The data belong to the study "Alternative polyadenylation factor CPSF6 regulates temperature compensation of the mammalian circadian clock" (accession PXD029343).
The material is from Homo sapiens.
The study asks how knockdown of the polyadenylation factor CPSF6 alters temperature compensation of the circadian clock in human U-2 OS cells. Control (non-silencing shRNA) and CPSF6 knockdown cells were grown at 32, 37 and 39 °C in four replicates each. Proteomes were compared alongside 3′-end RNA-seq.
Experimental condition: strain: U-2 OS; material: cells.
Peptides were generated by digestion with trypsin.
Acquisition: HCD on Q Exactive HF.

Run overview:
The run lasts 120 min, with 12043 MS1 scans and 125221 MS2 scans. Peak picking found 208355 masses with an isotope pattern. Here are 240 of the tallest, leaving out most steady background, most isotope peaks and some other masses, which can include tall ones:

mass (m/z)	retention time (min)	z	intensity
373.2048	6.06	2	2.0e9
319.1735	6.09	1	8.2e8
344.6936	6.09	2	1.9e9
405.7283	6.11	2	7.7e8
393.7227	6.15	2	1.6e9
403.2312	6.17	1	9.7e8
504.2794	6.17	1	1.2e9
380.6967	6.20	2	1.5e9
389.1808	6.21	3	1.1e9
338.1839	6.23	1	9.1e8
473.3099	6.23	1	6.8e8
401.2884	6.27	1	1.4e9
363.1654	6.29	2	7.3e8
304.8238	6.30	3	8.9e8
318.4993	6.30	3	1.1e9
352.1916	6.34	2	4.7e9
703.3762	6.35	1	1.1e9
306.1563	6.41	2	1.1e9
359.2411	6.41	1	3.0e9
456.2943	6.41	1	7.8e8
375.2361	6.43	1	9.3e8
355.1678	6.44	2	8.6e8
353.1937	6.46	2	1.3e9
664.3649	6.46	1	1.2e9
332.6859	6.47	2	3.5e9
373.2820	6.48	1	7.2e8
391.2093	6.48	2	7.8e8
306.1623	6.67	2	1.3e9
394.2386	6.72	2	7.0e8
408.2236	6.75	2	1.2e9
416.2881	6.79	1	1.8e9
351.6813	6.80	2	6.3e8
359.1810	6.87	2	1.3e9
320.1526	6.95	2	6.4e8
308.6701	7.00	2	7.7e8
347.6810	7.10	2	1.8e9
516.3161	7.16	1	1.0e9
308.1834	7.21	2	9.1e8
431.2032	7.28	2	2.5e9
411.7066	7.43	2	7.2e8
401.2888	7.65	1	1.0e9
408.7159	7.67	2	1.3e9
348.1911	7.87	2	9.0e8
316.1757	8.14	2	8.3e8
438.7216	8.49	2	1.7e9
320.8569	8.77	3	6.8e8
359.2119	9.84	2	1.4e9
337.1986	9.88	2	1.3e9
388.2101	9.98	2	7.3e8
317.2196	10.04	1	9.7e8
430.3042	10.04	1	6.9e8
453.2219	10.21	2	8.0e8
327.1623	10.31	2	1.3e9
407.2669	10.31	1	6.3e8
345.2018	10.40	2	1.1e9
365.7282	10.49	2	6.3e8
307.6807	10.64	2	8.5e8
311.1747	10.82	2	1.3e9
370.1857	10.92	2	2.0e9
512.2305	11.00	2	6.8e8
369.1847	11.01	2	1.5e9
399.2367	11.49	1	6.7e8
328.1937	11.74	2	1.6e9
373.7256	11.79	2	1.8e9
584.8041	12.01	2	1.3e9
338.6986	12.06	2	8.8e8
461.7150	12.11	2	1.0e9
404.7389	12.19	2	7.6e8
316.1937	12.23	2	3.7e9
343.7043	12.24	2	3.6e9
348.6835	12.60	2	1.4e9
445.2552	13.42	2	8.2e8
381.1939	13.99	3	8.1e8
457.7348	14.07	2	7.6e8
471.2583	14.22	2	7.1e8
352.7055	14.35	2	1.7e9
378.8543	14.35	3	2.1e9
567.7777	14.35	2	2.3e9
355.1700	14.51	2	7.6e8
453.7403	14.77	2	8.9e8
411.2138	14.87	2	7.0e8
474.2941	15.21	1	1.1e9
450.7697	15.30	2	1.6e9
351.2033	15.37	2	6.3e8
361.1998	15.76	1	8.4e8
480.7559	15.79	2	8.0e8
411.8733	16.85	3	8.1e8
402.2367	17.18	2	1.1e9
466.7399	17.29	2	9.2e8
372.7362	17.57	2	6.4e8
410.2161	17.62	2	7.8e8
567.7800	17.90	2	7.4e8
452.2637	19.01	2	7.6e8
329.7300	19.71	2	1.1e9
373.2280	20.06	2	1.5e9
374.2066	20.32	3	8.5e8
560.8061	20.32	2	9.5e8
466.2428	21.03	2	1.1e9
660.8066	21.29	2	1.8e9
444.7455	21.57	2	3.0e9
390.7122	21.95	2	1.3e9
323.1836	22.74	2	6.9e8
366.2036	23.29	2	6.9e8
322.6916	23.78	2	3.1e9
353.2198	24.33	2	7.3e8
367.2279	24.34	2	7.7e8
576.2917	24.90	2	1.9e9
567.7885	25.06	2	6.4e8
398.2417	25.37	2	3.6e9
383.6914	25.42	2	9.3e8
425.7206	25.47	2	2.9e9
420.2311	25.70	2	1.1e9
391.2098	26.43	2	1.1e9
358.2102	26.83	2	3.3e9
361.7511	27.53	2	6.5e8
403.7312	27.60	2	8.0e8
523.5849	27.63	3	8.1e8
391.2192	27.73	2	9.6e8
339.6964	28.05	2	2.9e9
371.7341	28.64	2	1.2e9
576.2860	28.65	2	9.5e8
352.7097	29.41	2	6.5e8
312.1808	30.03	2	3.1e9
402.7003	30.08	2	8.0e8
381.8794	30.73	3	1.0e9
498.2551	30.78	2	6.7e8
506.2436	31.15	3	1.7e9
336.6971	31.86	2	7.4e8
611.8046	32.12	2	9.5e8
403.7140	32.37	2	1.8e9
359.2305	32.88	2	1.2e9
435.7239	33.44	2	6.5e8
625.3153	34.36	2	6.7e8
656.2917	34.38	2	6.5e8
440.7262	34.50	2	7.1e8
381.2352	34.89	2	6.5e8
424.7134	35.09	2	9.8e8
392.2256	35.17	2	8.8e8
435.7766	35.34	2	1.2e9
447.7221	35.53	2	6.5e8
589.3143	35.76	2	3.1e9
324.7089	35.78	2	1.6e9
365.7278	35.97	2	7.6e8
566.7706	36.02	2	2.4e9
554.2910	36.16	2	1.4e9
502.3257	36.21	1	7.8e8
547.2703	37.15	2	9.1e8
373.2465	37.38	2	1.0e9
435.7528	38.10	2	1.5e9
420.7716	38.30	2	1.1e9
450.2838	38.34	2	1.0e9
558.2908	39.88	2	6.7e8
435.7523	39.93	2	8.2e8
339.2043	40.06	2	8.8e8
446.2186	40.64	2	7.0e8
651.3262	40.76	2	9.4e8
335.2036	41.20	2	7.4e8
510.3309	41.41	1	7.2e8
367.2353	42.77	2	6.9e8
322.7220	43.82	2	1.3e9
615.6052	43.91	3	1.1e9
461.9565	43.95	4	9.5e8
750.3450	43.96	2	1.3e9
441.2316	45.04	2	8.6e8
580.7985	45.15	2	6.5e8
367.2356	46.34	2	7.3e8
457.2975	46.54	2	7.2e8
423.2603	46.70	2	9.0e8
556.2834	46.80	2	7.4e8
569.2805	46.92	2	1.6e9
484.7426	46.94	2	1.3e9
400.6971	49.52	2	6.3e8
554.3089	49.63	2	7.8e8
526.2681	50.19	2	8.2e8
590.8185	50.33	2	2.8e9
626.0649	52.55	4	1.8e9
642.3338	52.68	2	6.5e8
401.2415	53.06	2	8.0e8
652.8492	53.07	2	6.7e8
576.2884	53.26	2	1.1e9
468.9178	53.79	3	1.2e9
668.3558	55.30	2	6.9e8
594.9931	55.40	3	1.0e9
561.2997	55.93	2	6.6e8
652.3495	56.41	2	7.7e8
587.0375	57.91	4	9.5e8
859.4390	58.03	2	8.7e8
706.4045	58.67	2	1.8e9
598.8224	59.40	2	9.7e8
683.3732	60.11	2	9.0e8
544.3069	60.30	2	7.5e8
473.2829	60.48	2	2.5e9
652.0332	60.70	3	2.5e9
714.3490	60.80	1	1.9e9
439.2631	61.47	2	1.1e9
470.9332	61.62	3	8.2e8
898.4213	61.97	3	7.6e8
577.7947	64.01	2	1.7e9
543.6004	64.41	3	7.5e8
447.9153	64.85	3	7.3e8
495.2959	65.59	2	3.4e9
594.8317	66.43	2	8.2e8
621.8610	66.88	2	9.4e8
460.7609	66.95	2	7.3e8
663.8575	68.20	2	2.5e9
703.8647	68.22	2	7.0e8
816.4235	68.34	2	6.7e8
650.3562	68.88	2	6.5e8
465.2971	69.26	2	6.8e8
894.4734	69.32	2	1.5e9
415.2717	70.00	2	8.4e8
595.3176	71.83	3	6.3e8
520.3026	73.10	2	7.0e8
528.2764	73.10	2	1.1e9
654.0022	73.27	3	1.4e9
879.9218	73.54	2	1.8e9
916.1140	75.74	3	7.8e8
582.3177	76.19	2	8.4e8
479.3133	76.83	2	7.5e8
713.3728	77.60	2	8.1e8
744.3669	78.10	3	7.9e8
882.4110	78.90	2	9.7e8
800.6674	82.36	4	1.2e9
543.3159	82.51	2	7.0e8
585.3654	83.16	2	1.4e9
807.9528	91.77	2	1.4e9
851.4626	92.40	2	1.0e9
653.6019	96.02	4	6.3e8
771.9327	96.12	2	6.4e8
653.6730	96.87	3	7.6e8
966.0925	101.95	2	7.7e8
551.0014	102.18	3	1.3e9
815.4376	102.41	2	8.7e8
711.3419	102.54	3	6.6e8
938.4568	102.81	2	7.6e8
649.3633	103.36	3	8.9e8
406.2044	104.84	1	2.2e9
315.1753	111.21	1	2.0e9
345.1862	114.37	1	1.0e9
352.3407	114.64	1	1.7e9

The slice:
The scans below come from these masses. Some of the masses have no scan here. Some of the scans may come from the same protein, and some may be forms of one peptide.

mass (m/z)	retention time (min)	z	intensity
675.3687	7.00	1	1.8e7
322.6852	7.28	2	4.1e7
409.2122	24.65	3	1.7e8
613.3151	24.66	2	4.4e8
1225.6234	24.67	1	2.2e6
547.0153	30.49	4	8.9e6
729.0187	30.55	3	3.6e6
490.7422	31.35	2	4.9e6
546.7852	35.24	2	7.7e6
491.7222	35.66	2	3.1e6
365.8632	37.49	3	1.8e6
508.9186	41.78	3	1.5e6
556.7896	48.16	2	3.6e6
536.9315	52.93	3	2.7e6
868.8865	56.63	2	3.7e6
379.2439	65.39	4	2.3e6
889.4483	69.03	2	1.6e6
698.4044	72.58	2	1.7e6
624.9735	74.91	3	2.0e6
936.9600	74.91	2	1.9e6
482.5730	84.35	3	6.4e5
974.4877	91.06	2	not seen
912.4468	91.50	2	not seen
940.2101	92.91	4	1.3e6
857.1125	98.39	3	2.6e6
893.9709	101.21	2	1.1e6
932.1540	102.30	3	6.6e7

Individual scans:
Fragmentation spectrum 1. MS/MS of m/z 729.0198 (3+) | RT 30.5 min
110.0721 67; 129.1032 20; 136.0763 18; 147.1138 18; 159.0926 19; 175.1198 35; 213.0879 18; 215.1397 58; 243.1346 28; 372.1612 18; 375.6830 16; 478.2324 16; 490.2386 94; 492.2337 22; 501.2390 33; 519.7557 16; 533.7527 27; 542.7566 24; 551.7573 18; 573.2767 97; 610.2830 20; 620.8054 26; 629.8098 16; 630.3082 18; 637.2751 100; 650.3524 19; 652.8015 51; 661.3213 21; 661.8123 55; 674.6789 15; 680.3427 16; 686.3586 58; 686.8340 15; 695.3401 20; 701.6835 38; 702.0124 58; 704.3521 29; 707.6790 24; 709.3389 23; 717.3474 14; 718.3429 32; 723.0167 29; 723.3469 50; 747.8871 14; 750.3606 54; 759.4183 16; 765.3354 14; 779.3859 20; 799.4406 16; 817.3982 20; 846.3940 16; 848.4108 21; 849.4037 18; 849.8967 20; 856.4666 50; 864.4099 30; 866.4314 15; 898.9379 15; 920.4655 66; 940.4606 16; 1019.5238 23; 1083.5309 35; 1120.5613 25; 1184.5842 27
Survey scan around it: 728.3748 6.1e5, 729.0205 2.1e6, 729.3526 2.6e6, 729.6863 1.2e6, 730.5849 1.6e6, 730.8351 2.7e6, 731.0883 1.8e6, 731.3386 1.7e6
Assigned peaks: 175.1198 = y1 +R, 490.2386 = y5, 637.2751 = y6 +M[+15.9949], 750.3606 = y7 +I, 375.6830 = y7^2, 920.4655 = y9 +GL, 1083.5309 = y10 +Y, 1184.5842 = y11 +T, 661.3213 = y12^2 +H, 779.3859 = y14^2 +HV, 243.1346 = b2 +EL, 765.3354 = b6, 864.4099 = b7 +V, 501.2390 = b8^2 +H, 551.7573 = b9^2 +T, 718.3429 = b12^2 +YGL, 848.4108 = b14^2 +IM[+15.9949], 573.2767 = y6-CH4SO, 686.3586 = y7-CH4SO, 799.4406 = y8-CH4SO, 856.4666 = y9-CH4SO, 533.7527 = y10-NH3^2, 372.1612 = b3-H2O, 846.3940 = b7-H2O, 492.2337 = b8-H2O^2, 542.7566 = b9-H2O^2, 652.8015 = b11-H2O^2, 709.3389 = b12-H2O^2, 215.1397 = a2, 723.0167 = precursor-H2O^3, 723.3469 = precursor-NH3^3, 110.0721 = H immonium, 136.0763 = Y immonium
Candidate peptides: {"ELM[+15.9949]THHVHTYGLIM[+15.9949]GGSNR": "99%"}
From: ATP-dependent RNA helicase DDX18 (DDX18, Q9NVP1)

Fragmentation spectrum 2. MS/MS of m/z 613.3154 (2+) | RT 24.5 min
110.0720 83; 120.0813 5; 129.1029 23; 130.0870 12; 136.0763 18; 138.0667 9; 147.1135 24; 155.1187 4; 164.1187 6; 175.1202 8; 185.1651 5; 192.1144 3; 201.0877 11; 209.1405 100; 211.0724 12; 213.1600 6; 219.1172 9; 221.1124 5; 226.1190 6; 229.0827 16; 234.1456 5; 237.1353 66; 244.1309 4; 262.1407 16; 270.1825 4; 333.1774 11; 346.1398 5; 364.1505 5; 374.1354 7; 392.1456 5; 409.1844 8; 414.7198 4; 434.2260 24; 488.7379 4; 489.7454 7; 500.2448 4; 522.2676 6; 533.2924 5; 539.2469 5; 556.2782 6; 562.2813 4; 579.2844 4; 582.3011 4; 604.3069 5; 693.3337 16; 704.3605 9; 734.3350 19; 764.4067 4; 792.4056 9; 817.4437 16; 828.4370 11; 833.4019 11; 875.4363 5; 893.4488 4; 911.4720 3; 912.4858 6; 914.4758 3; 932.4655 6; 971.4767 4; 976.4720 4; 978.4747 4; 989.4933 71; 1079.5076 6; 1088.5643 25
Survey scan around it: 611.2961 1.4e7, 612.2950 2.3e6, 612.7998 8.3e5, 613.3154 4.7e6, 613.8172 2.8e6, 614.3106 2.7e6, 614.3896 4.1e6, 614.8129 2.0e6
Assigned peaks: 147.1135 = y1 +K, 262.1407 = y2 +D, 333.1774 = y3 +A, 434.2260 = y4 +T, 533.2924 = y5 +V, 704.3605 = y7 +GN, 817.4437 = y8 +L, 932.4655 = y9 +D, 989.4933 = y10 +G, 1088.5643 = y11 +V, 237.1353 = b2 +HV, 409.1844 = b4 +GD, 522.2676 = b5 +L, 579.2844 = b6 +G, 693.3337 = b7 +N, 792.4056 = b8 +V, 893.4488 = b9 +T, 1079.5076 = b11 +AD, 129.1029 = y1-H2O, 130.0870 = y1-NH3, 244.1309 = y2-H2O, 971.4767 = y10-H2O, 875.4363 = b9-H2O, 209.1405 = a2, 764.4067 = a8, 604.3069 = precursor-H2O^2, 110.0720 = H immonium
Candidate peptides: {"HVGDLGNVTADK": "99%"}
From: Superoxide dismutase [Cu-Zn] (SOD1, P00441)

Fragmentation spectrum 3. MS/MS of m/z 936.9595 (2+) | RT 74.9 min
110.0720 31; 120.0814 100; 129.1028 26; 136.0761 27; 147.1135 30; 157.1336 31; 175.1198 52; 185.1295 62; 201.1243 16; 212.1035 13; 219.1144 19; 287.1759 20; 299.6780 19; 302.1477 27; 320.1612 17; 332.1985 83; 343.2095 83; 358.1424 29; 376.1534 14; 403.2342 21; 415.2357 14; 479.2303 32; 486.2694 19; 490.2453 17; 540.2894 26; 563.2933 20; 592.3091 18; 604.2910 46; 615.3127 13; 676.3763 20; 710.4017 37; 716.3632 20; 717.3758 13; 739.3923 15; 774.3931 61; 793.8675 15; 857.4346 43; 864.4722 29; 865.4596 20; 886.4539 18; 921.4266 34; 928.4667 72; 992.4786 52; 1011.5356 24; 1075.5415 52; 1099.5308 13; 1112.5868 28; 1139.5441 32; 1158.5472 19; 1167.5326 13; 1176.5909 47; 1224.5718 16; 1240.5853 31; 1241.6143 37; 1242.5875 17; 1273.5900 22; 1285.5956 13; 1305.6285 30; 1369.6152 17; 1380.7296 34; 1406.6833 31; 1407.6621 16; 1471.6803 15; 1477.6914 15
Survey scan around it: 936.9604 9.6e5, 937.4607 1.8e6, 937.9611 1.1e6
Assigned peaks: 175.1198 = y1 +R, 343.2095 = y3 +PA, 490.2453 = y4 +M[+15.9949], 604.2910 = y5 +N, 717.3758 = y6 +I, 774.3931 = y7 +G, 921.4266 = y8 +M[+15.9949], 992.4786 = y9 +A, 1139.5441 = y10 +F, 1240.5853 = y11 +T, 1369.6152 = y12 +E, 185.1295 = b2 +AL, 332.1985 = b3 +F, 403.2342 = b4 +A, 1099.5308 = b10, 540.2894 = y5-CH4SO, 710.4017 = y7-CH4SO, 857.4346 = y8-CH4SO, 928.4667 = y9-CH4SO, 1075.5415 = y10-CH4SO, 1176.5909 = y11-CH4SO, 1305.6285 = y12-CH4SO, 1406.6833 = y13-CH4SO, 486.2694 = b5-H2O, 615.3127 = b6-H2O, 716.3632 = b7-H2O, 157.1336 = a2, 219.1144 = int. FA, 320.1612 = int. FAT, 120.0814 = F immonium
Candidate peptides: {"ALFATETFAM[+15.9949]GINM[+15.9949]PAR": "99%"}
From: Exosome RNA helicase MTR4 (MTREX, P42285)

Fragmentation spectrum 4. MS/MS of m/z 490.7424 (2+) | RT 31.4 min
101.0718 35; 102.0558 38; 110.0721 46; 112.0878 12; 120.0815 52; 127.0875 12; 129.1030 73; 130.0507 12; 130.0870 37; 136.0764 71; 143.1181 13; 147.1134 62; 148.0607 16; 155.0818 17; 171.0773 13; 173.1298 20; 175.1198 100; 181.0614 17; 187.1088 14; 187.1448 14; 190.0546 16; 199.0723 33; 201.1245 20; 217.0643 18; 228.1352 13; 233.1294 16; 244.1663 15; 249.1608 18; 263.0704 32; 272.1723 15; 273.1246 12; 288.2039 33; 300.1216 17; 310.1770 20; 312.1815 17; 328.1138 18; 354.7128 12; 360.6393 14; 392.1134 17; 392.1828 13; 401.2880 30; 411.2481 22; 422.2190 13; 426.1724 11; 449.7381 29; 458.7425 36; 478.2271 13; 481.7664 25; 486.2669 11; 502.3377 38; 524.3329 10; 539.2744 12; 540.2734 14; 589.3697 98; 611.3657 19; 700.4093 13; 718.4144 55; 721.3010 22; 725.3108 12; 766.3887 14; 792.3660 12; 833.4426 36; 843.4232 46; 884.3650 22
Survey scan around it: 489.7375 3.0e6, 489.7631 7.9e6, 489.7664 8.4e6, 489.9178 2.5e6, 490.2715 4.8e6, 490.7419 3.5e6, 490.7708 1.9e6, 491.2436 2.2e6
Assigned peaks: 175.1198 = y1 +R, 288.2039 = y2 +L, 401.2880 = y3 +L, 502.3377 = y4 +T, 589.3697 = y5 +S, 718.4144 = y6 +E, 833.4426 = y7 +D, 263.0704 = b2 +M[+15.9949]D, 392.1134 = b3 +E, 700.4093 = y6-H2O, 199.0723 = b2-CH4SO, 328.1138 = b3-CH4SO, 458.7425 = precursor-CH4SO^2, 102.0558 = E immonium, 112.0878 = R-NH3 immonium
Candidate peptides: {"M[+15.9949]DESTLLR": "99%"}
From: TraB domain-containing protein (TRABD, Q9H4I3)

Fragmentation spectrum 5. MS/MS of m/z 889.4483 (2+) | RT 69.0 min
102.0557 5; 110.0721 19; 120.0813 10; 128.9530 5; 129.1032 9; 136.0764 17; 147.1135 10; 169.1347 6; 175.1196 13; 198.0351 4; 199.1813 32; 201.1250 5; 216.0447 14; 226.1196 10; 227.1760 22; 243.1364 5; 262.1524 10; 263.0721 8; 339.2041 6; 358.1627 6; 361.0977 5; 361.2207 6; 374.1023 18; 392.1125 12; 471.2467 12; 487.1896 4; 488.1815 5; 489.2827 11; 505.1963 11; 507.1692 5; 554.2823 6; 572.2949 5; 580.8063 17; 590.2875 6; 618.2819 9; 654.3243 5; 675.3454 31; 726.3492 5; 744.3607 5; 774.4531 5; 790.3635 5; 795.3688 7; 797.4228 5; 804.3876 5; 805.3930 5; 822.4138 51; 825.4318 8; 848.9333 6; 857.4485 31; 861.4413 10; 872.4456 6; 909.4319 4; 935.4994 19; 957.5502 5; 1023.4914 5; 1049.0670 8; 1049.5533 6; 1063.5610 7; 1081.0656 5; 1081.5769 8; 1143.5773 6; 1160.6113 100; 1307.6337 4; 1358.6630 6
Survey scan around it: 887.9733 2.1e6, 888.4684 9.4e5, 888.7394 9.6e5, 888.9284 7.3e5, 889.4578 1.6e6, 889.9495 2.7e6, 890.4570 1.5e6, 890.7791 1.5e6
Assigned peaks: 175.1196 = y1 +R, 262.1524 = y2 +S, 361.2207 = y3 +V, 489.2827 = y4 +Q, 675.3454 = y6 +GE, 822.4138 = y7 +F, 935.4994 = y8 +I, 1063.5610 = y9 +Q, 1160.6113 = y10 +P, 580.8063 = y10^2, 654.3243 = y11^2 +M[+15.9949], 227.1760 = b2 +LL, 471.2467 = b4 +ED, 618.2819 = b5 +M[+15.9949], 805.3930 = y7-NH3, 1143.5773 = y10-NH3, 572.2949 = y10-NH3^2, 554.2823 = b5-CH4SO, 199.1813 = a2, 590.2875 = a5, 857.4485 = precursor-CH4SO^2, 226.1196 = int. PQ, 243.1364 = int. LE, 263.0721 = int. DM[+15.9949], 339.2041 = int. PQI, 358.1627 = int. LED, 374.1023 = int. EDM[+15.9949]-H2O, 392.1125 = int. EDM[+15.9949], 488.1815 = int. DM[+15.9949]PQ, 505.1963 = int. LEDM[+15.9949], 102.0557 = E immonium, 120.0813 = F immonium
Candidate peptides: {"LLEDM[+15.9949]PQIFGEQVSR": "99%"}
From: BTB/POZ domain-containing protein KCTD14 (KCTD14, Q9BQ13)

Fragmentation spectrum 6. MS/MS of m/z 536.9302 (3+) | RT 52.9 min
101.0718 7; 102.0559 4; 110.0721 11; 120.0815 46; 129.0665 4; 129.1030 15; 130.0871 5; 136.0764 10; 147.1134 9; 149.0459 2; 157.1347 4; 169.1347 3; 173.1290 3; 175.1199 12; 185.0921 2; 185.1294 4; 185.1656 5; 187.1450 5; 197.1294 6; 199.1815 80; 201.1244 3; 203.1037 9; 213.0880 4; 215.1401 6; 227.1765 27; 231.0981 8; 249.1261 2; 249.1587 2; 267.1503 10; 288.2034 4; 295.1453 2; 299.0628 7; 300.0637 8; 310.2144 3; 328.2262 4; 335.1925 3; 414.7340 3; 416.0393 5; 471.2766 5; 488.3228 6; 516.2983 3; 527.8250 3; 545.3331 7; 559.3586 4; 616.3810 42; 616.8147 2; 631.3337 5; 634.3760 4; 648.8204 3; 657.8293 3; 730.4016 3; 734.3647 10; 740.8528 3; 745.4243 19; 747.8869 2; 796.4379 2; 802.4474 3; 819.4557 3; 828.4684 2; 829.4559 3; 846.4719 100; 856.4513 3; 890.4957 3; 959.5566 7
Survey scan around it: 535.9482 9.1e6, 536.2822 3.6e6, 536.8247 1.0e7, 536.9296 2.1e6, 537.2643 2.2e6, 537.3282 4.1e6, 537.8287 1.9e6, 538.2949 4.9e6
Assigned peaks: 147.1134 = y1 +K, 335.1925 = y3 +ST, 545.3331 = y5 +PL, 796.4379 = y7 +NH, 657.8293 = y11^2, 295.1453 = b2 +FF, 129.1030 = y1-H2O, 130.0871 = y1-NH3, 648.8204 = y11-H2O^2, 267.1503 = a2, 102.0559 = E immonium, 110.0721 = H immonium, 120.0815 = F immonium
Candidate peptides: {"FFEM[+15.9949]IENHPLSTK": "90%"}
From: Ubiquitin conjugation factor E4 B (UBE4B, O95155)
Further peaks fit a co-eluting peptide: IITEGASILR (2+, m/z 536.82): 175.1199 = y1, 227.1765 = b2, 288.2034 = y2, 328.2262 = b3, 488.3228 = y4, 559.3586 = y5, 616.3810 = y6, 745.4243 = y7, 846.4719 = y8, 959.5566 = y9

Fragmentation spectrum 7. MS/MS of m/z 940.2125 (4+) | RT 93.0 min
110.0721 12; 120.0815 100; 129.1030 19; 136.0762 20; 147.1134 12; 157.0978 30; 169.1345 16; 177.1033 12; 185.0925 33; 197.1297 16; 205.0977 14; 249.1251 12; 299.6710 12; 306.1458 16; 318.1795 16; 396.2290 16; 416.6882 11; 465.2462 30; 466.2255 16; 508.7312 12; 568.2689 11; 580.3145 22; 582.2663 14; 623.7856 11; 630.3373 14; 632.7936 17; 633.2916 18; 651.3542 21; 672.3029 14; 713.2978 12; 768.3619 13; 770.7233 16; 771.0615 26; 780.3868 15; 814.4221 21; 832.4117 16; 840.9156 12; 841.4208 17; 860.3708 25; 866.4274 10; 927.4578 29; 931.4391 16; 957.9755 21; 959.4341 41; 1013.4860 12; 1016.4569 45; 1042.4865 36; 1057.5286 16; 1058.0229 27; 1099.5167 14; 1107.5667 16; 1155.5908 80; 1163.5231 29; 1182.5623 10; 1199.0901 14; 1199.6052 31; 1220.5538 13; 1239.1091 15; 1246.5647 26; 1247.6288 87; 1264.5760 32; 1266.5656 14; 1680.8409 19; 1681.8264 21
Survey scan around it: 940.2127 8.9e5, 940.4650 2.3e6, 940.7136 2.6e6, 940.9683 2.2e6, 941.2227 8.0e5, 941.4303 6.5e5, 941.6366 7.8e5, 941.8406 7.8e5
Assigned peaks: 147.1134 = y1 +K, 318.1795 = y3 +GN, 465.2462 = y4 +F, 651.3542 = y6 +SV, 780.3868 = y7 +E, 927.4578 = y8 +F, 1042.4865 = y9 +D, 1680.8409 = y16, 840.9156 = y16^2, 957.9755 = y18^2 +PH, 1057.5286 = y20^2 +AQ, 1155.5908 = y22^2 +PV, 770.7233 = y22^3, 1199.0901 = y23^2 +S, 1247.6288 = y24^2 +P, 713.2978 = b6, 860.3708 = b7 +F, 959.4341 = b8 +V, 1016.4569 = b9 +G, 508.7312 = b9^2, 1163.5231 = b10 +F, 582.2663 = b10^2, 1264.5760 = b11 +T, 632.7936 = b11^2, 129.1030 = y1-H2O, 832.4117 = y16-NH3^2, 1013.4860 = y19-NH3^2, 1239.1091 = y24-NH3^2, 1246.5647 = b11-H2O, 623.7856 = b11-H2O^2, 672.3029 = b12-H2O^2, 931.4391 = a8, 157.0978 = int. VG, 169.1345 = int. PV-CO, 177.1033 = int. GF-CO, 185.0925 = int. PS, 197.1297 = int. PV, 205.0977 = int. GF, 249.1251 = int. FT, 306.1458 = int. GFT, 396.2290 = int. PVAQ, 580.3145 = int. PSPVAQ, 630.3373 = int. PVAQPH, 110.0721 = H immonium, 120.0815 = F immonium, 633.2916 = b11^2 M+1, 771.0615 = y22^3 M+1, 841.4208 = y16^2 M+1, 1058.0229 = y20^2 M+1
Candidate peptides: {"TPTHEM[+15.9949]FVGFTPSPVAQPHPSAGLNVDFESVFGNK": "99%"}
From: Phosphatidylinositol-binding clathrin assembly protein (PICALM, Q13492)

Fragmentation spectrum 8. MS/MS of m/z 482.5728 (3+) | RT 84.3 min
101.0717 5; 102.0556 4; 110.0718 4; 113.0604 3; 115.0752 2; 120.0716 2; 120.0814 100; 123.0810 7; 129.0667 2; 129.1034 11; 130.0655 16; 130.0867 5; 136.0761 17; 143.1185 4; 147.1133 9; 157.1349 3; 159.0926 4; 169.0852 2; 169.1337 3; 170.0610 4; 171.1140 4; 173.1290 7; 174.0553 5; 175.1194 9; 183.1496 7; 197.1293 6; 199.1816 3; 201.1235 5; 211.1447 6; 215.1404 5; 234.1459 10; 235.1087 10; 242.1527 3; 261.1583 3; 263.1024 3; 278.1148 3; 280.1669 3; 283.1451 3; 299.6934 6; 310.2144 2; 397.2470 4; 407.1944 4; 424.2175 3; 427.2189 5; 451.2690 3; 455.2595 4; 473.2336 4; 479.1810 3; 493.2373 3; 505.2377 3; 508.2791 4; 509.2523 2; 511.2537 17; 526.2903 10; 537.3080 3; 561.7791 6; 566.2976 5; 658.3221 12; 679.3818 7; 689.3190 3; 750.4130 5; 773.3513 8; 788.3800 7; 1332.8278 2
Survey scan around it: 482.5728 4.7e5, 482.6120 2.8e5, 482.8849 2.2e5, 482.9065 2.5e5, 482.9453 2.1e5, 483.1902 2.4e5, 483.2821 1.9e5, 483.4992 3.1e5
Assigned peaks: 147.1133 = y1 +K, 234.1459 = y2 +S, 424.2175 = y3 +W[+3.9949], 511.2537 = y4 +S, 658.3221 = y5 +F, 773.3513 = y6 +D, 197.1293 = b2 +VP, 310.2144 = b3 +L, 397.2470 = b4 +S, 526.2903 = b5 +E, 788.3800 = b7 +FD, 129.1034 = y1-H2O, 130.0867 = y1-NH3, 407.1944 = y3-NH3, 493.2373 = y4-H2O, 508.2791 = b5-H2O, 169.1337 = a2, 173.1290 = int. LS-CO, 183.1496 = int. PL-CO, 201.1235 = int. LS, 211.1447 = int. PL, 235.1087 = int. FS, 263.1024 = int. FD, 278.1148 = int. SW[+3.9949], 427.2189 = int. PLSE, 479.1810 = int. SEFD, 689.3190 = int. PLSEFD, 102.0556 = E immonium, 120.0814 = F immonium, 159.0926 = W immonium
Candidate peptides: {"VPLSEFDFSW[+3.9949]SK": "90%"}
From: ATP-dependent RNA helicase DDX18 (DDX18, Q9NVP1)

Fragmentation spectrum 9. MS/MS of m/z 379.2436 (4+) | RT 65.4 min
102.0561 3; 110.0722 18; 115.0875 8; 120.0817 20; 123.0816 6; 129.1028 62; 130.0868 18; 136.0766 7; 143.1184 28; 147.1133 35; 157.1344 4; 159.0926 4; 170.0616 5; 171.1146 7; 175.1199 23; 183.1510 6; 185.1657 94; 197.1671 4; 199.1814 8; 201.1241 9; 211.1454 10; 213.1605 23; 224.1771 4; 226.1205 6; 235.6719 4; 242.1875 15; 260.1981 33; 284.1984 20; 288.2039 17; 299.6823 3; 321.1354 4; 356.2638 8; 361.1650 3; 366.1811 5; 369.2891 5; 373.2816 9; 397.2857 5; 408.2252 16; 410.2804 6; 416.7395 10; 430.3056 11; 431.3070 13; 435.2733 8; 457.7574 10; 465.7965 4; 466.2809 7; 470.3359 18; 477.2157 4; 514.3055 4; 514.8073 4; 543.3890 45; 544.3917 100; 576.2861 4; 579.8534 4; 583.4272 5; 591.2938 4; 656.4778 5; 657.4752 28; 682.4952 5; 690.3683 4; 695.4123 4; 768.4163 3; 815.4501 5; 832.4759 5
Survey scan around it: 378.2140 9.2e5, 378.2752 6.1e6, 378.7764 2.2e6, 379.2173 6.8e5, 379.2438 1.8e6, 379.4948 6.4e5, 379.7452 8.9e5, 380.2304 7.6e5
Assigned peaks: 147.1133 = y1 +K, 260.1981 = y2 +L, 373.2816 = y3 +L, 470.3359 = y4 +P, 235.6719 = y4^2, 583.4272 = y5 +L, 682.4952 = y6 +V, 410.2804 = y7^2 +H, 242.1875 = b2 +KL, 695.4123 = b6, 832.4759 = b7 +H, 416.7395 = b7^2, 129.1028 = y1-H2O, 130.0868 = y1-NH3, 465.7965 = y8-H2O^2, 579.8534 = y10-NH3^2, 224.1771 = b2-H2O, 815.4501 = b7-NH3, 408.2252 = b7-NH3^2, 457.7574 = b8-NH3^2, 514.3055 = b9-NH3^2, 366.1811 = int. VEH, 591.2938 = int. PQVEH, 102.0561 = E immonium, 110.0722 = H immonium, 514.8073 = b9-NH3^2 M+1
Candidate peptides: {"KLPQVEHVLPLLK": "99%"}
From: Exosome RNA helicase MTR4 (MTREX, P42285)

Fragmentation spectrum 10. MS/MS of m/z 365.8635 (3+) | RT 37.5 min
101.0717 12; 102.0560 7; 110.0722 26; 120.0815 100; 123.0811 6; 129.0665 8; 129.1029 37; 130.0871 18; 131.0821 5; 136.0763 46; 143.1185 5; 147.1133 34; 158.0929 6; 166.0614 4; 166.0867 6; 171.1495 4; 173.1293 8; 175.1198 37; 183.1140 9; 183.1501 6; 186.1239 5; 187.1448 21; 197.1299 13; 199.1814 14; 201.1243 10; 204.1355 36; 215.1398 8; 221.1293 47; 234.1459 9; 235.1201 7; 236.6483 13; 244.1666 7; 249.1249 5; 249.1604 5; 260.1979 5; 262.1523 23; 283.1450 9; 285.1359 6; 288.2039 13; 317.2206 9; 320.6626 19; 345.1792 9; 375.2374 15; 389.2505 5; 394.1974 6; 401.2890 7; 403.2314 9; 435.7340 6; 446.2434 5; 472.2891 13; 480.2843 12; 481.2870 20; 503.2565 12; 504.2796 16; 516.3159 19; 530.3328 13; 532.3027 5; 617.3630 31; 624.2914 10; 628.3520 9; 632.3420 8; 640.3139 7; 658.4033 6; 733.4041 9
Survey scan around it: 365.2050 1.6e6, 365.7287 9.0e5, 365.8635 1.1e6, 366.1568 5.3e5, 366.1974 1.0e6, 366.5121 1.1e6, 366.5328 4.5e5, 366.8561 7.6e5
Assigned peaks: 175.1198 = y1 +R, 262.1523 = y2 +S, 375.2374 = y3 +L, 472.2891 = y4 +P, 236.6483 = y4^2, 733.4041 = y6 +FN, 435.7340 = y7^2 +H, 129.0665 = b2 +AG, 624.2914 = b6, 158.0929 = y1-NH3, 101.0717 = a2, 110.0722 = H immonium, 120.0815 = F immonium
Candidate peptides: {"AGPHFNPLSR": "99%"}
From: Superoxide dismutase [Cu-Zn] (SOD1, P00441)

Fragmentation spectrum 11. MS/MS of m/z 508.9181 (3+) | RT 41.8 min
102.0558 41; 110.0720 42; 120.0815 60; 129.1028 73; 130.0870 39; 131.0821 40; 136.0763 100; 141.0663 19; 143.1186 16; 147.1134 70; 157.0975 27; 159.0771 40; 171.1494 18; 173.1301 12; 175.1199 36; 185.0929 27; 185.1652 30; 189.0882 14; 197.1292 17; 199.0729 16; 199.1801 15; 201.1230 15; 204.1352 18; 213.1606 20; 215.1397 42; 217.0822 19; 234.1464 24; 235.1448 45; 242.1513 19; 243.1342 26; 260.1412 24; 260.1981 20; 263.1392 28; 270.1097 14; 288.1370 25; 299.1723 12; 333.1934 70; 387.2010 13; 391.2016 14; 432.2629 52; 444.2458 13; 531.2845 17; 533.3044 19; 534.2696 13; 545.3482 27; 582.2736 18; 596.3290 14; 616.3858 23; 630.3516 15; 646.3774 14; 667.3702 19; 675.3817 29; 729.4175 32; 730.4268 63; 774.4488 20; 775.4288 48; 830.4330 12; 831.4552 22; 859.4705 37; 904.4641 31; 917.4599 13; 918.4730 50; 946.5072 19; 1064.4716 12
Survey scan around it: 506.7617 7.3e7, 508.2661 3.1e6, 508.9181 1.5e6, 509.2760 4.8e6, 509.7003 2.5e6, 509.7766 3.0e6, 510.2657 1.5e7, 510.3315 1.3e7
Assigned peaks: 147.1134 = y1 +K, 234.1464 = y2 +S, 1064.4716 = y10, 582.2736 = y11^2 +V, 263.1392 = b2 +VY, 129.1028 = y1-H2O, 130.0870 = y1-NH3, 235.1448 = a2, 110.0720 = H immonium, 120.0815 = F immonium, 136.0763 = Y immonium
Candidate peptides: {"VYVVGTAHFSDDSK": "90%"}
From: TraB domain-containing protein (TRABD, Q9H4I3)

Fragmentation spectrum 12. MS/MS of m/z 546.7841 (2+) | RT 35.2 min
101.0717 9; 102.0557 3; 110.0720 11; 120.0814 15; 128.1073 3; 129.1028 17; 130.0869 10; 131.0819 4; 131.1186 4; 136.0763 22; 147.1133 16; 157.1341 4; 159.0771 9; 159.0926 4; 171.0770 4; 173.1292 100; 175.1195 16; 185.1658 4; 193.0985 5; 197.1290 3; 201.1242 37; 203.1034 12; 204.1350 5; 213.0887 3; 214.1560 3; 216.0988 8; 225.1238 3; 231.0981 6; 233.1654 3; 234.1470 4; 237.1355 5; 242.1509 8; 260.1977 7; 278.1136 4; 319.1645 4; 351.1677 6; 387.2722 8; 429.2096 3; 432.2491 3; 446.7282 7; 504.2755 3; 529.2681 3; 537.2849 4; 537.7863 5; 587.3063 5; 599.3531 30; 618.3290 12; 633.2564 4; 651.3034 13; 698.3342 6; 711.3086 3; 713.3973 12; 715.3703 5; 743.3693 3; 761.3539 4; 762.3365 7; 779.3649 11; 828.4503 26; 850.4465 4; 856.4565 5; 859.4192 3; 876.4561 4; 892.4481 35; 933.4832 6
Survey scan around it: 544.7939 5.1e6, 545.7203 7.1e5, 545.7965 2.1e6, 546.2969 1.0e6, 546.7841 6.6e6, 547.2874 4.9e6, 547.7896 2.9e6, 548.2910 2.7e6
Assigned peaks: 147.1133 = y1 +K, 260.1977 = y2 +L, 651.3034 = y5 +M[+15.9949]DE, 779.3649 = y6 +Q, 892.4481 = y7 +L, 446.7282 = y7^2, 201.1242 = b2 +TV, 129.1028 = y1-H2O, 130.0869 = y1-NH3, 587.3063 = y5-CH4SO, 715.3703 = y6-CH4SO, 761.3539 = y6-H2O, 762.3365 = y6-NH3, 828.4503 = y7-CH4SO, 173.1292 = a2, 537.7863 = precursor-H2O^2, 214.1560 = int. LQ-CO, 242.1509 = int. LQ, 101.0717 = Q immonium, 102.0557 = E immonium
Candidate peptides: {"TVLQM[+15.9949]DELK": "99%"}
From: Exosome RNA helicase MTR4 (MTREX, P42285)

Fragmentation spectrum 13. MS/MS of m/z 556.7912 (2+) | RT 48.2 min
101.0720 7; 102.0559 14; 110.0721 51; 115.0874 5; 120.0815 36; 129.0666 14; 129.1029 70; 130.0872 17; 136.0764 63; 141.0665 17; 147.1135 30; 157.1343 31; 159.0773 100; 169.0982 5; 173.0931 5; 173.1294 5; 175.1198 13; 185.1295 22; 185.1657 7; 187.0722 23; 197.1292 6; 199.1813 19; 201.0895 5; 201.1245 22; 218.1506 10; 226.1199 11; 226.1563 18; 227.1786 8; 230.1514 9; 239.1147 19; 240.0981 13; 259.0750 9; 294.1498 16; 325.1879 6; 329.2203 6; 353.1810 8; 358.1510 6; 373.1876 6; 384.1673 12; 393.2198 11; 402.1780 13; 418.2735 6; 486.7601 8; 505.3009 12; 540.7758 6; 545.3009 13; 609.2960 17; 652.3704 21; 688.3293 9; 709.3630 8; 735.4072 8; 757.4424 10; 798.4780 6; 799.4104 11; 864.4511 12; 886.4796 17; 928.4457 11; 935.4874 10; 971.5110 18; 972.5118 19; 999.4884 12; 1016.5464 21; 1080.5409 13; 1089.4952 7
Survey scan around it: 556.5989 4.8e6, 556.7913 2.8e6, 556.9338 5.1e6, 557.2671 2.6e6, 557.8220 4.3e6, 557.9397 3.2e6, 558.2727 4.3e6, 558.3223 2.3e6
Assigned peaks: 147.1135 = y1 +K, 218.1506 = y2 +A, 505.3009 = y5 +SSL, 652.3704 = y6 +F, 799.4104 = y7 +M[+15.9949], 928.4457 = y8 +E, 999.4884 = y9 +A, 185.1295 = b2 +LA, 129.1029 = y1-H2O, 130.0872 = y1-NH3, 201.1245 = y2-NH3, 735.4072 = y7-CH4SO, 864.4511 = y8-CH4SO, 935.4874 = y9-CH4SO, 157.1343 = a2, 102.0559 = E immonium, 120.0815 = F immonium
Candidate peptides: {"LAEM[+15.9949]FSSLAK": "99%"}
From: BTB/POZ domain-containing protein KCTD14 (KCTD14, Q9BQ13)

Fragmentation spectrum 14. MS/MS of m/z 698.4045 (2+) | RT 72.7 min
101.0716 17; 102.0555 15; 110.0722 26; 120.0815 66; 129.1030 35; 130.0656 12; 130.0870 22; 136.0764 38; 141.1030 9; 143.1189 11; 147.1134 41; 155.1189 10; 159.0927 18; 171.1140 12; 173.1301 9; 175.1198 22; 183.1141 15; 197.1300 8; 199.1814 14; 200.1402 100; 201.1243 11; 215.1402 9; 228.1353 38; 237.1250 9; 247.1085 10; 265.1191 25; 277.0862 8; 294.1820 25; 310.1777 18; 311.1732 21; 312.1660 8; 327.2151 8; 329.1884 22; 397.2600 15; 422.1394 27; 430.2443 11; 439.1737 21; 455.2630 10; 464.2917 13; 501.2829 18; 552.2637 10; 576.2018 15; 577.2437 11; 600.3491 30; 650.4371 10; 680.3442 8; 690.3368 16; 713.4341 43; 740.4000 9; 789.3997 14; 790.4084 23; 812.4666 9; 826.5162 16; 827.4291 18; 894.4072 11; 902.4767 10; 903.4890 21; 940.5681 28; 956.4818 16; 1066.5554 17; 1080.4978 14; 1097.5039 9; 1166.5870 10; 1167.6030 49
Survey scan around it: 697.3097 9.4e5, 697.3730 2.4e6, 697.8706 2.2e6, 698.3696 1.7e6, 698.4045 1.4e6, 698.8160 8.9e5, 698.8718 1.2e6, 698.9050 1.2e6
Assigned peaks: 175.1198 = y1 +R, 329.1884 = y3 +PG, 430.2443 = y4 +T, 501.2829 = y5 +A, 600.3491 = y6 +V, 713.4341 = y7 +I, 826.5162 = y8 +I, 940.5681 = y9 +N, 171.1140 = b2 +LG, 312.1660 = y3-NH3, 143.1189 = a2
Candidate peptides: {"LGN[+0.9840]GINIIVATPGR": "95%"}
From: ATP-dependent RNA helicase DDX18 (DDX18, Q9NVP1)

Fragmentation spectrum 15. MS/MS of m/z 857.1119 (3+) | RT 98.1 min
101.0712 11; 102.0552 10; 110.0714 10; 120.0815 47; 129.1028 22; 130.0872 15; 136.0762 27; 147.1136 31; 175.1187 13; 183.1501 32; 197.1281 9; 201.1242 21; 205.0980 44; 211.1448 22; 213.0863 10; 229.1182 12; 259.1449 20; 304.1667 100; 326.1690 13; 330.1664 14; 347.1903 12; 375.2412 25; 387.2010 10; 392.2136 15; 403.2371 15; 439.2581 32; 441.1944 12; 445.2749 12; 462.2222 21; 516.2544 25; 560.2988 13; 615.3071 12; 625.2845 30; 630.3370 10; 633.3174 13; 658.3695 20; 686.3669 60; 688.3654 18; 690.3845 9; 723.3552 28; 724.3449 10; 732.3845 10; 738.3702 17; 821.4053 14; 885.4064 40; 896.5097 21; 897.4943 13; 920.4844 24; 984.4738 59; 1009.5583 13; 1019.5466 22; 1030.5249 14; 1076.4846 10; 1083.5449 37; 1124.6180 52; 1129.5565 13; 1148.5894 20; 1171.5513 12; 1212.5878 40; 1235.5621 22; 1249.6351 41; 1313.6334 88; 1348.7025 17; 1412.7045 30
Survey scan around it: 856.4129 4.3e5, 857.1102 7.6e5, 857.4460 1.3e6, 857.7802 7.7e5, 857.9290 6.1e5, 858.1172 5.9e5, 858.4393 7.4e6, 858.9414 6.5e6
Assigned peaks: 147.1136 = y1 +K, 445.2749 = y4 +QGL, 688.3654 = y6 +QD, 1235.5621 = y11, 723.3552 = y13^2 +PI, 516.2544 = b4, 686.3669 = b6 +GI, 392.2136 = b7^2 +P, 896.5097 = b8 +L, 1124.6180 = b10 +LD, 129.1028 = y1-H2O, 130.0872 = y1-NH3, 658.3695 = a6, 439.2581 = int. PLLD, 101.0712 = Q immonium, 120.0815 = F immonium
Candidate peptides: {"RFPDGIPLLDPIDDM[+15.9949]GIQDQGLK": "90%"}
From: Exosome RNA helicase MTR4 (MTREX, P42285)

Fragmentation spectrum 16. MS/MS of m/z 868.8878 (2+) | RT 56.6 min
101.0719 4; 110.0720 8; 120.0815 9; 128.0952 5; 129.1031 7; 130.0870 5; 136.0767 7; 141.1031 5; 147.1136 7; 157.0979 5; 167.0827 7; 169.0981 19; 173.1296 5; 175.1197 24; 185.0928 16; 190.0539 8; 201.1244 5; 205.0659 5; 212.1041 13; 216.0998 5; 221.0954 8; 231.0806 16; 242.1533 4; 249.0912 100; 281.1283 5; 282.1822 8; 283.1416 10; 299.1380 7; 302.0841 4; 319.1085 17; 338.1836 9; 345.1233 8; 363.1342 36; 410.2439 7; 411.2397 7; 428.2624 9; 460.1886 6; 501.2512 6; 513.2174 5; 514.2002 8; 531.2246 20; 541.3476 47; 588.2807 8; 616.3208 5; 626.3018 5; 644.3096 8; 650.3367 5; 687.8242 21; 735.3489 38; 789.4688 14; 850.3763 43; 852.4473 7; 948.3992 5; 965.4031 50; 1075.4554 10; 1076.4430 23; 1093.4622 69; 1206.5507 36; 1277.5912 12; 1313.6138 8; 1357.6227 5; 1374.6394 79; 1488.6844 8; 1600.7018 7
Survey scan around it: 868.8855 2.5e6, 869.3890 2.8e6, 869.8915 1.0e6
Assigned peaks: 175.1197 = y1 +R, 338.1836 = y2 +Y, 501.2512 = y3 +Y, 588.2807 = y4 +S, 735.3489 = y5 +F, 850.3763 = y6 +D, 965.4031 = y7 +N[+0.9840], 1093.4622 = y8 +Q, 1206.5507 = y9 +I, 1277.5912 = y10 +A, 1374.6394 = y11 +P, 687.8242 = y11^2, 1488.6844 = y12 +N, 249.0912 = b2 +M[+15.9949]T, 363.1342 = b3 +N, 460.1886 = b4 +P, 531.2246 = b5 +A, 644.3096 = b6 +I, 1075.4554 = y8-H2O, 1076.4430 = y8-NH3, 1357.6227 = y11-NH3, 185.0928 = b2-CH4SO, 231.0806 = b2-H2O, 299.1380 = b3-CH4SO, 345.1233 = b3-H2O, 513.2174 = b5-H2O, 514.2002 = b5-NH3, 626.3018 = b6-H2O, 221.0954 = a2, 141.1031 = int. PA-CO, 169.0981 = int. PA, 212.1041 = int. NP, 216.0998 = int. TN, 242.1533 = int. IQ, 282.1822 = int. PAI, 283.1416 = int. NPA, 410.2439 = int. PAIQ, 101.0719 = Q immonium, 120.0815 = F immonium, 136.0767 = Y immonium
Candidate peptides: {"M[+15.9949]TNPAIQN[+0.9840]DFSYYR": "99%"}
From: CYFIP-related Rac1 interactor B (CYRIB, Q9NUQ9)

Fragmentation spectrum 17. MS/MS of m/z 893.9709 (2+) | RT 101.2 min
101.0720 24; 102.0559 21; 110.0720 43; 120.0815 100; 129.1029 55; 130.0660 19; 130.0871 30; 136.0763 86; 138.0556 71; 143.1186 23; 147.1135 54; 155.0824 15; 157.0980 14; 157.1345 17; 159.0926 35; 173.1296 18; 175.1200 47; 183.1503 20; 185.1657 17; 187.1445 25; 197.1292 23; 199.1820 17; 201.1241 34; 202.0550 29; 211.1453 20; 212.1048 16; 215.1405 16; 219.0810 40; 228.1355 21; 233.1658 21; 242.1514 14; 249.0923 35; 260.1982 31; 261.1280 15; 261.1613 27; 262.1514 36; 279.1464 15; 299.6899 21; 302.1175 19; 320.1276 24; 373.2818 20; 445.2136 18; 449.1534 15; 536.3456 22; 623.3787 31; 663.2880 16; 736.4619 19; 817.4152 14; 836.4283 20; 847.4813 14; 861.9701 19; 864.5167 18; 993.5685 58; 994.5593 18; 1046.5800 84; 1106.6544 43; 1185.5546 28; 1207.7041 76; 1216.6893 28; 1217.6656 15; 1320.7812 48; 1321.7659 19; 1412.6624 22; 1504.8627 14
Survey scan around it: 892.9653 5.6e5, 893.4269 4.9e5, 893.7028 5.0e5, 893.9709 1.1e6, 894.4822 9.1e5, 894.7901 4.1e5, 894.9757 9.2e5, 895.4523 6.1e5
Assigned peaks: 147.1135 = y1 +K, 260.1982 = y2 +L, 373.2818 = y3 +L, 536.3456 = y4 +Y, 623.3787 = y5 +S, 736.4619 = y6 +L, 864.5167 = y7 +Q, 993.5685 = y8 +E, 1106.6544 = y9 +I, 1207.7041 = y10 +T, 1320.7812 = y11 +L, 219.0810 = b2 +AM[+15.9949], 320.1276 = b3 +T, 129.1029 = y1-H2O, 130.0871 = y1-NH3, 1504.8627 = y13-CH4SO, 155.0824 = b2-CH4SO, 302.1175 = b3-H2O, 449.1534 = b4-H2O, 663.2880 = b6-H2O, 861.9701 = precursor-CH4SO^2, 101.0720 = Q immonium, 102.0559 = E immonium, 136.0763 = Y immonium
Candidate peptides: {"AM[+15.9949]TM[+15.9949]LTIEQLSYLLK": "99%"}
From: MYND-type zinc finger-containing chromatin reader ZMYND8 (ZMYND8, Q9ULU4)

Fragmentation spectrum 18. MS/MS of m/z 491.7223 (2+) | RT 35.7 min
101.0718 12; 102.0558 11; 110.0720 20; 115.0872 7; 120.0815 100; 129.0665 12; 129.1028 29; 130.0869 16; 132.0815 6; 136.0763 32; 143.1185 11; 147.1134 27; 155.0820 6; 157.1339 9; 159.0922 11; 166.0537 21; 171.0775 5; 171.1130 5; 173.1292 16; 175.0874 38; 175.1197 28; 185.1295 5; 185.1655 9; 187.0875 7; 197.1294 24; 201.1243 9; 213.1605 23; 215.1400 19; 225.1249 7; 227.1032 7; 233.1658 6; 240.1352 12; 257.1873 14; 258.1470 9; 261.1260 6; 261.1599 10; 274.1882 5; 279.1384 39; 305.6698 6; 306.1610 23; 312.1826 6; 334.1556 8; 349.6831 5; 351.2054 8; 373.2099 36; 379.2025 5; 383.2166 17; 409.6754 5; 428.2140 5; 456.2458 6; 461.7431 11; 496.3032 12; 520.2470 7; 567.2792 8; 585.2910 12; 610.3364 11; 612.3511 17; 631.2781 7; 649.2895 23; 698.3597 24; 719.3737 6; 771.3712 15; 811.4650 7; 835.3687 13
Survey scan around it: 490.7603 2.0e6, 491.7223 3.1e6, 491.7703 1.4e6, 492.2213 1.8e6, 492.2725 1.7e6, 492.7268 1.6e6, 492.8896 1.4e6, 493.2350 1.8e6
Assigned peaks: 147.1134 = y1 +K, 373.2099 = y3 +PE, 520.2470 = y4 +M[+15.9949], 649.2895 = y5 +E, 835.3687 = y6 +W, 334.1556 = b2 +FW, 129.1028 = y1-H2O, 130.0869 = y1-NH3, 258.1470 = y2-H2O, 456.2458 = y4-CH4SO, 585.2910 = y5-CH4SO, 631.2781 = y5-H2O, 771.3712 = y6-CH4SO, 409.6754 = y6-NH3^2, 306.1610 = a2, 102.0558 = E immonium, 120.0815 = F immonium, 159.0922 = W immonium
Candidate peptides: {"FWEM[+15.9949]PEK": "99%"}
From: ESF1 homolog (ESF1, Q9H501)

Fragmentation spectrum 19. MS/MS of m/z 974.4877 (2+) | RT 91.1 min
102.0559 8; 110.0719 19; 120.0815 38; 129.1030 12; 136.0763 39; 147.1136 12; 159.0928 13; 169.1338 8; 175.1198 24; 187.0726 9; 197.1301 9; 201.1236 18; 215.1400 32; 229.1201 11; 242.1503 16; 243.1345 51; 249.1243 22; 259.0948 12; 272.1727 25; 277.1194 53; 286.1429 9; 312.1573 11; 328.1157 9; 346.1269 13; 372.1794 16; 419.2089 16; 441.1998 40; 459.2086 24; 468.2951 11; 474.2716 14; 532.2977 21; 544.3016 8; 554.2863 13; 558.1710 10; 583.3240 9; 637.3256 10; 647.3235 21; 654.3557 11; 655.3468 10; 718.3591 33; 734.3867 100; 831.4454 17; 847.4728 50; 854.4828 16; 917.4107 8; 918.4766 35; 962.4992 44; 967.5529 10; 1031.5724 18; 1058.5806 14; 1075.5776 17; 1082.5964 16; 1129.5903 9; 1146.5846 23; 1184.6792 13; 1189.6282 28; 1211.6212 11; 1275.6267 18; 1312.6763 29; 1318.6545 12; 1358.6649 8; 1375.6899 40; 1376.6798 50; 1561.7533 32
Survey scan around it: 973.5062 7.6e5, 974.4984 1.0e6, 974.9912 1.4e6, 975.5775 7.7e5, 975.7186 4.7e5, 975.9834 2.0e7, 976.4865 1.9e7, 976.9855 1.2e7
Assigned peaks: 175.1198 = y1 +R, 272.1727 = y2 +P, 419.2089 = y3 +M[+15.9949], 532.2977 = y4 +L, 647.3235 = y5 +D, 718.3591 = y6 +A, 831.4454 = y7 +L, 918.4766 = y8 +S, 1031.5724 = y9 +L, 1146.5846 = y10 +D, 1275.6267 = y11 +E, 1376.6798 = y12 +T, 243.1345 = b2 +IE, 372.1794 = b3 +E, 459.2086 = b4 +S, 917.4107 = b8, 468.2951 = y4-CH4SO, 583.3240 = y5-CH4SO, 654.3557 = y6-CH4SO, 854.4828 = y8-CH4SO, 1082.5964 = y10-CH4SO, 1312.6763 = y12-CH4SO, 1358.6649 = y12-H2O, 441.1998 = b4-H2O, 554.2863 = b5-H2O, 215.1400 = a2, 328.1157 = int. EES-H2O, 346.1269 = int. EES, 102.0559 = E immonium
Candidate peptides: {"IEESITEDLSLADLM[+15.9949]PR": "99%"}
From: Exosome RNA helicase MTR4 (MTREX, P42285)

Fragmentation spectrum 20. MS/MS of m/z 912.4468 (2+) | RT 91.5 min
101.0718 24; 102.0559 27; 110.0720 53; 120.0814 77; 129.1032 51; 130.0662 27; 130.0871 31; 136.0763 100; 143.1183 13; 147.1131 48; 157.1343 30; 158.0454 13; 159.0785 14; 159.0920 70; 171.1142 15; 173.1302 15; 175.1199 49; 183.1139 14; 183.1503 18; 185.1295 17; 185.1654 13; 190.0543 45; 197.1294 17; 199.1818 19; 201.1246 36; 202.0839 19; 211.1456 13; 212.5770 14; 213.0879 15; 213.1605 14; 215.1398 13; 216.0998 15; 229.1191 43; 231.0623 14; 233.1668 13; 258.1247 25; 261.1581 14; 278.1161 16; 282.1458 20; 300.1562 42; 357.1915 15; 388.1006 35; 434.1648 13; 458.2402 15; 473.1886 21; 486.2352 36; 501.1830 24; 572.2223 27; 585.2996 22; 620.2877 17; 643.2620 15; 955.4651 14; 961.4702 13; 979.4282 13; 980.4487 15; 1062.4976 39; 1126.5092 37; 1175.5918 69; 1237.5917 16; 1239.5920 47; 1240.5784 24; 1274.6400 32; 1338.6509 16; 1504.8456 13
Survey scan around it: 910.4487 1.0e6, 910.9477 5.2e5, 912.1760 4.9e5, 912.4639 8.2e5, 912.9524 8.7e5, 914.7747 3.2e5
Assigned peaks: 175.1199 = y1 +R, 979.4282 = y7, 1126.5092 = y8 +F, 1239.5920 = y9 +I, 620.2877 = y9^2, 1338.6509 = y10 +V, 229.1191 = b2 +EV, 300.1562 = b3 +A, 486.2352 = b4 +W, 585.2996 = b5 +V, 1062.4976 = y8-CH4SO, 1175.5918 = y9-CH4SO, 282.1458 = b3-H2O, 102.0559 = a1, 201.1246 = a2, 458.2402 = a4, 143.1183 = int. VA-CO, 171.1142 = int. VA, 185.1654 = int. VI-CO, 213.1605 = int. VI, 233.1668 = int. IF-CO, 258.1247 = int. AW, 261.1581 = int. IF, 357.1915 = int. VAW, 110.0720 = H immonium, 120.0814 = F immonium, 136.0763 = Y immonium, 159.0920 = W immonium
Candidate peptides: {"EVAWVIFDEIHYM[+15.9949]R": "98%"}
From: Exosome RNA helicase MTR4 (MTREX, P42285)

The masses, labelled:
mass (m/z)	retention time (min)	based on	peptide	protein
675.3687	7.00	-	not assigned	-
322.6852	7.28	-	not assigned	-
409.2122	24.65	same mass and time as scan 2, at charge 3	HVGDLGNVTADK	SOD1
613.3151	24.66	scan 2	HVGDLGNVTADK	SOD1
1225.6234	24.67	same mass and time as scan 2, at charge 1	HVGDLGNVTADK	SOD1
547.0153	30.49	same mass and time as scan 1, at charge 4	ELM[+15.9949]THHVHTYGLIM[+15.9949]GGSNR	DDX18
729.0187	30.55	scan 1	ELM[+15.9949]THHVHTYGLIM[+15.9949]GGSNR	DDX18
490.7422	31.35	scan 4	M[+15.9949]DESTLLR	TRABD
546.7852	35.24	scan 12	TVLQM[+15.9949]DELK	MTREX
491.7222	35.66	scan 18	FWEM[+15.9949]PEK	ESF1
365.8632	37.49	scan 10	AGPHFNPLSR	SOD1
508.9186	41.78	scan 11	VYVVGTAHFSDDSK	TRABD
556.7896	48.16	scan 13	LAEM[+15.9949]FSSLAK	KCTD14
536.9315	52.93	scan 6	FFEM[+15.9949]IENHPLSTK	UBE4B
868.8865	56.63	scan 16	M[+15.9949]TNPAIQN[+0.9840]DFSYYR	CYRIB
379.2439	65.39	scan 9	KLPQVEHVLPLLK	MTREX
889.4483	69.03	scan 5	LLEDM[+15.9949]PQIFGEQVSR	KCTD14
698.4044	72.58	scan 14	LGN[+0.9840]GINIIVATPGR	DDX18
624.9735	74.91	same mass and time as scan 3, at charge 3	ALFATETFAM[+15.9949]GINM[+15.9949]PAR	MTREX
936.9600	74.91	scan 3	ALFATETFAM[+15.9949]GINM[+15.9949]PAR	MTREX
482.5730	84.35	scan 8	VPLSEFDFSW[+3.9949]SK	DDX18
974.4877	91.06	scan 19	IEESITEDLSLADLM[+15.9949]PR	MTREX
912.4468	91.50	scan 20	EVAWVIFDEIHYM[+15.9949]R	MTREX
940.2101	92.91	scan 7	TPTHEM[+15.9949]FVGFTPSPVAQPHPSAGLNVDFESVFGNK	PICALM
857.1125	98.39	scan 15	RFPDGIPLLDPIDDM[+15.9949]GIQDQGLK	MTREX
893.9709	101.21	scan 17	AM[+15.9949]TM[+15.9949]LTIEQLSYLLK	ZMYND8
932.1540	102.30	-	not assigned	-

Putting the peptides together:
- Scans 1, 8 and 14: 3 peptides of ATP-dependent RNA helicase DDX18 (DDX18, Q9NVP1). These scans cover residues 273-291, 298-311 and 546-557 of its 670 residues.
- Scans 2 and 10: 2 peptides of Superoxide dismutase [Cu-Zn] (SOD1, P00441). These scans cover residues 61-70 and 81-92 of its 154 residues.
- Scans 3, 9, 12, 15, 19 and 20: 6 peptides of Exosome RNA helicase MTR4 (MTREX, P42285). These scans cover residues 82-98, 245-258, 437-449, 478-494, 769-791 and 844-852 of its 1042 residues.
- Scans 4 and 11: 2 peptides of TraB domain-containing protein (TRABD, Q9H4I3). These scans cover residues 75-88 and 117-124 of its 376 residues.
- Scans 5 and 13: 2 peptides of BTB/POZ domain-containing protein KCTD14 (KCTD14, Q9BQ13). These scans cover residues 59-68 and 121-135 of its 255 residues.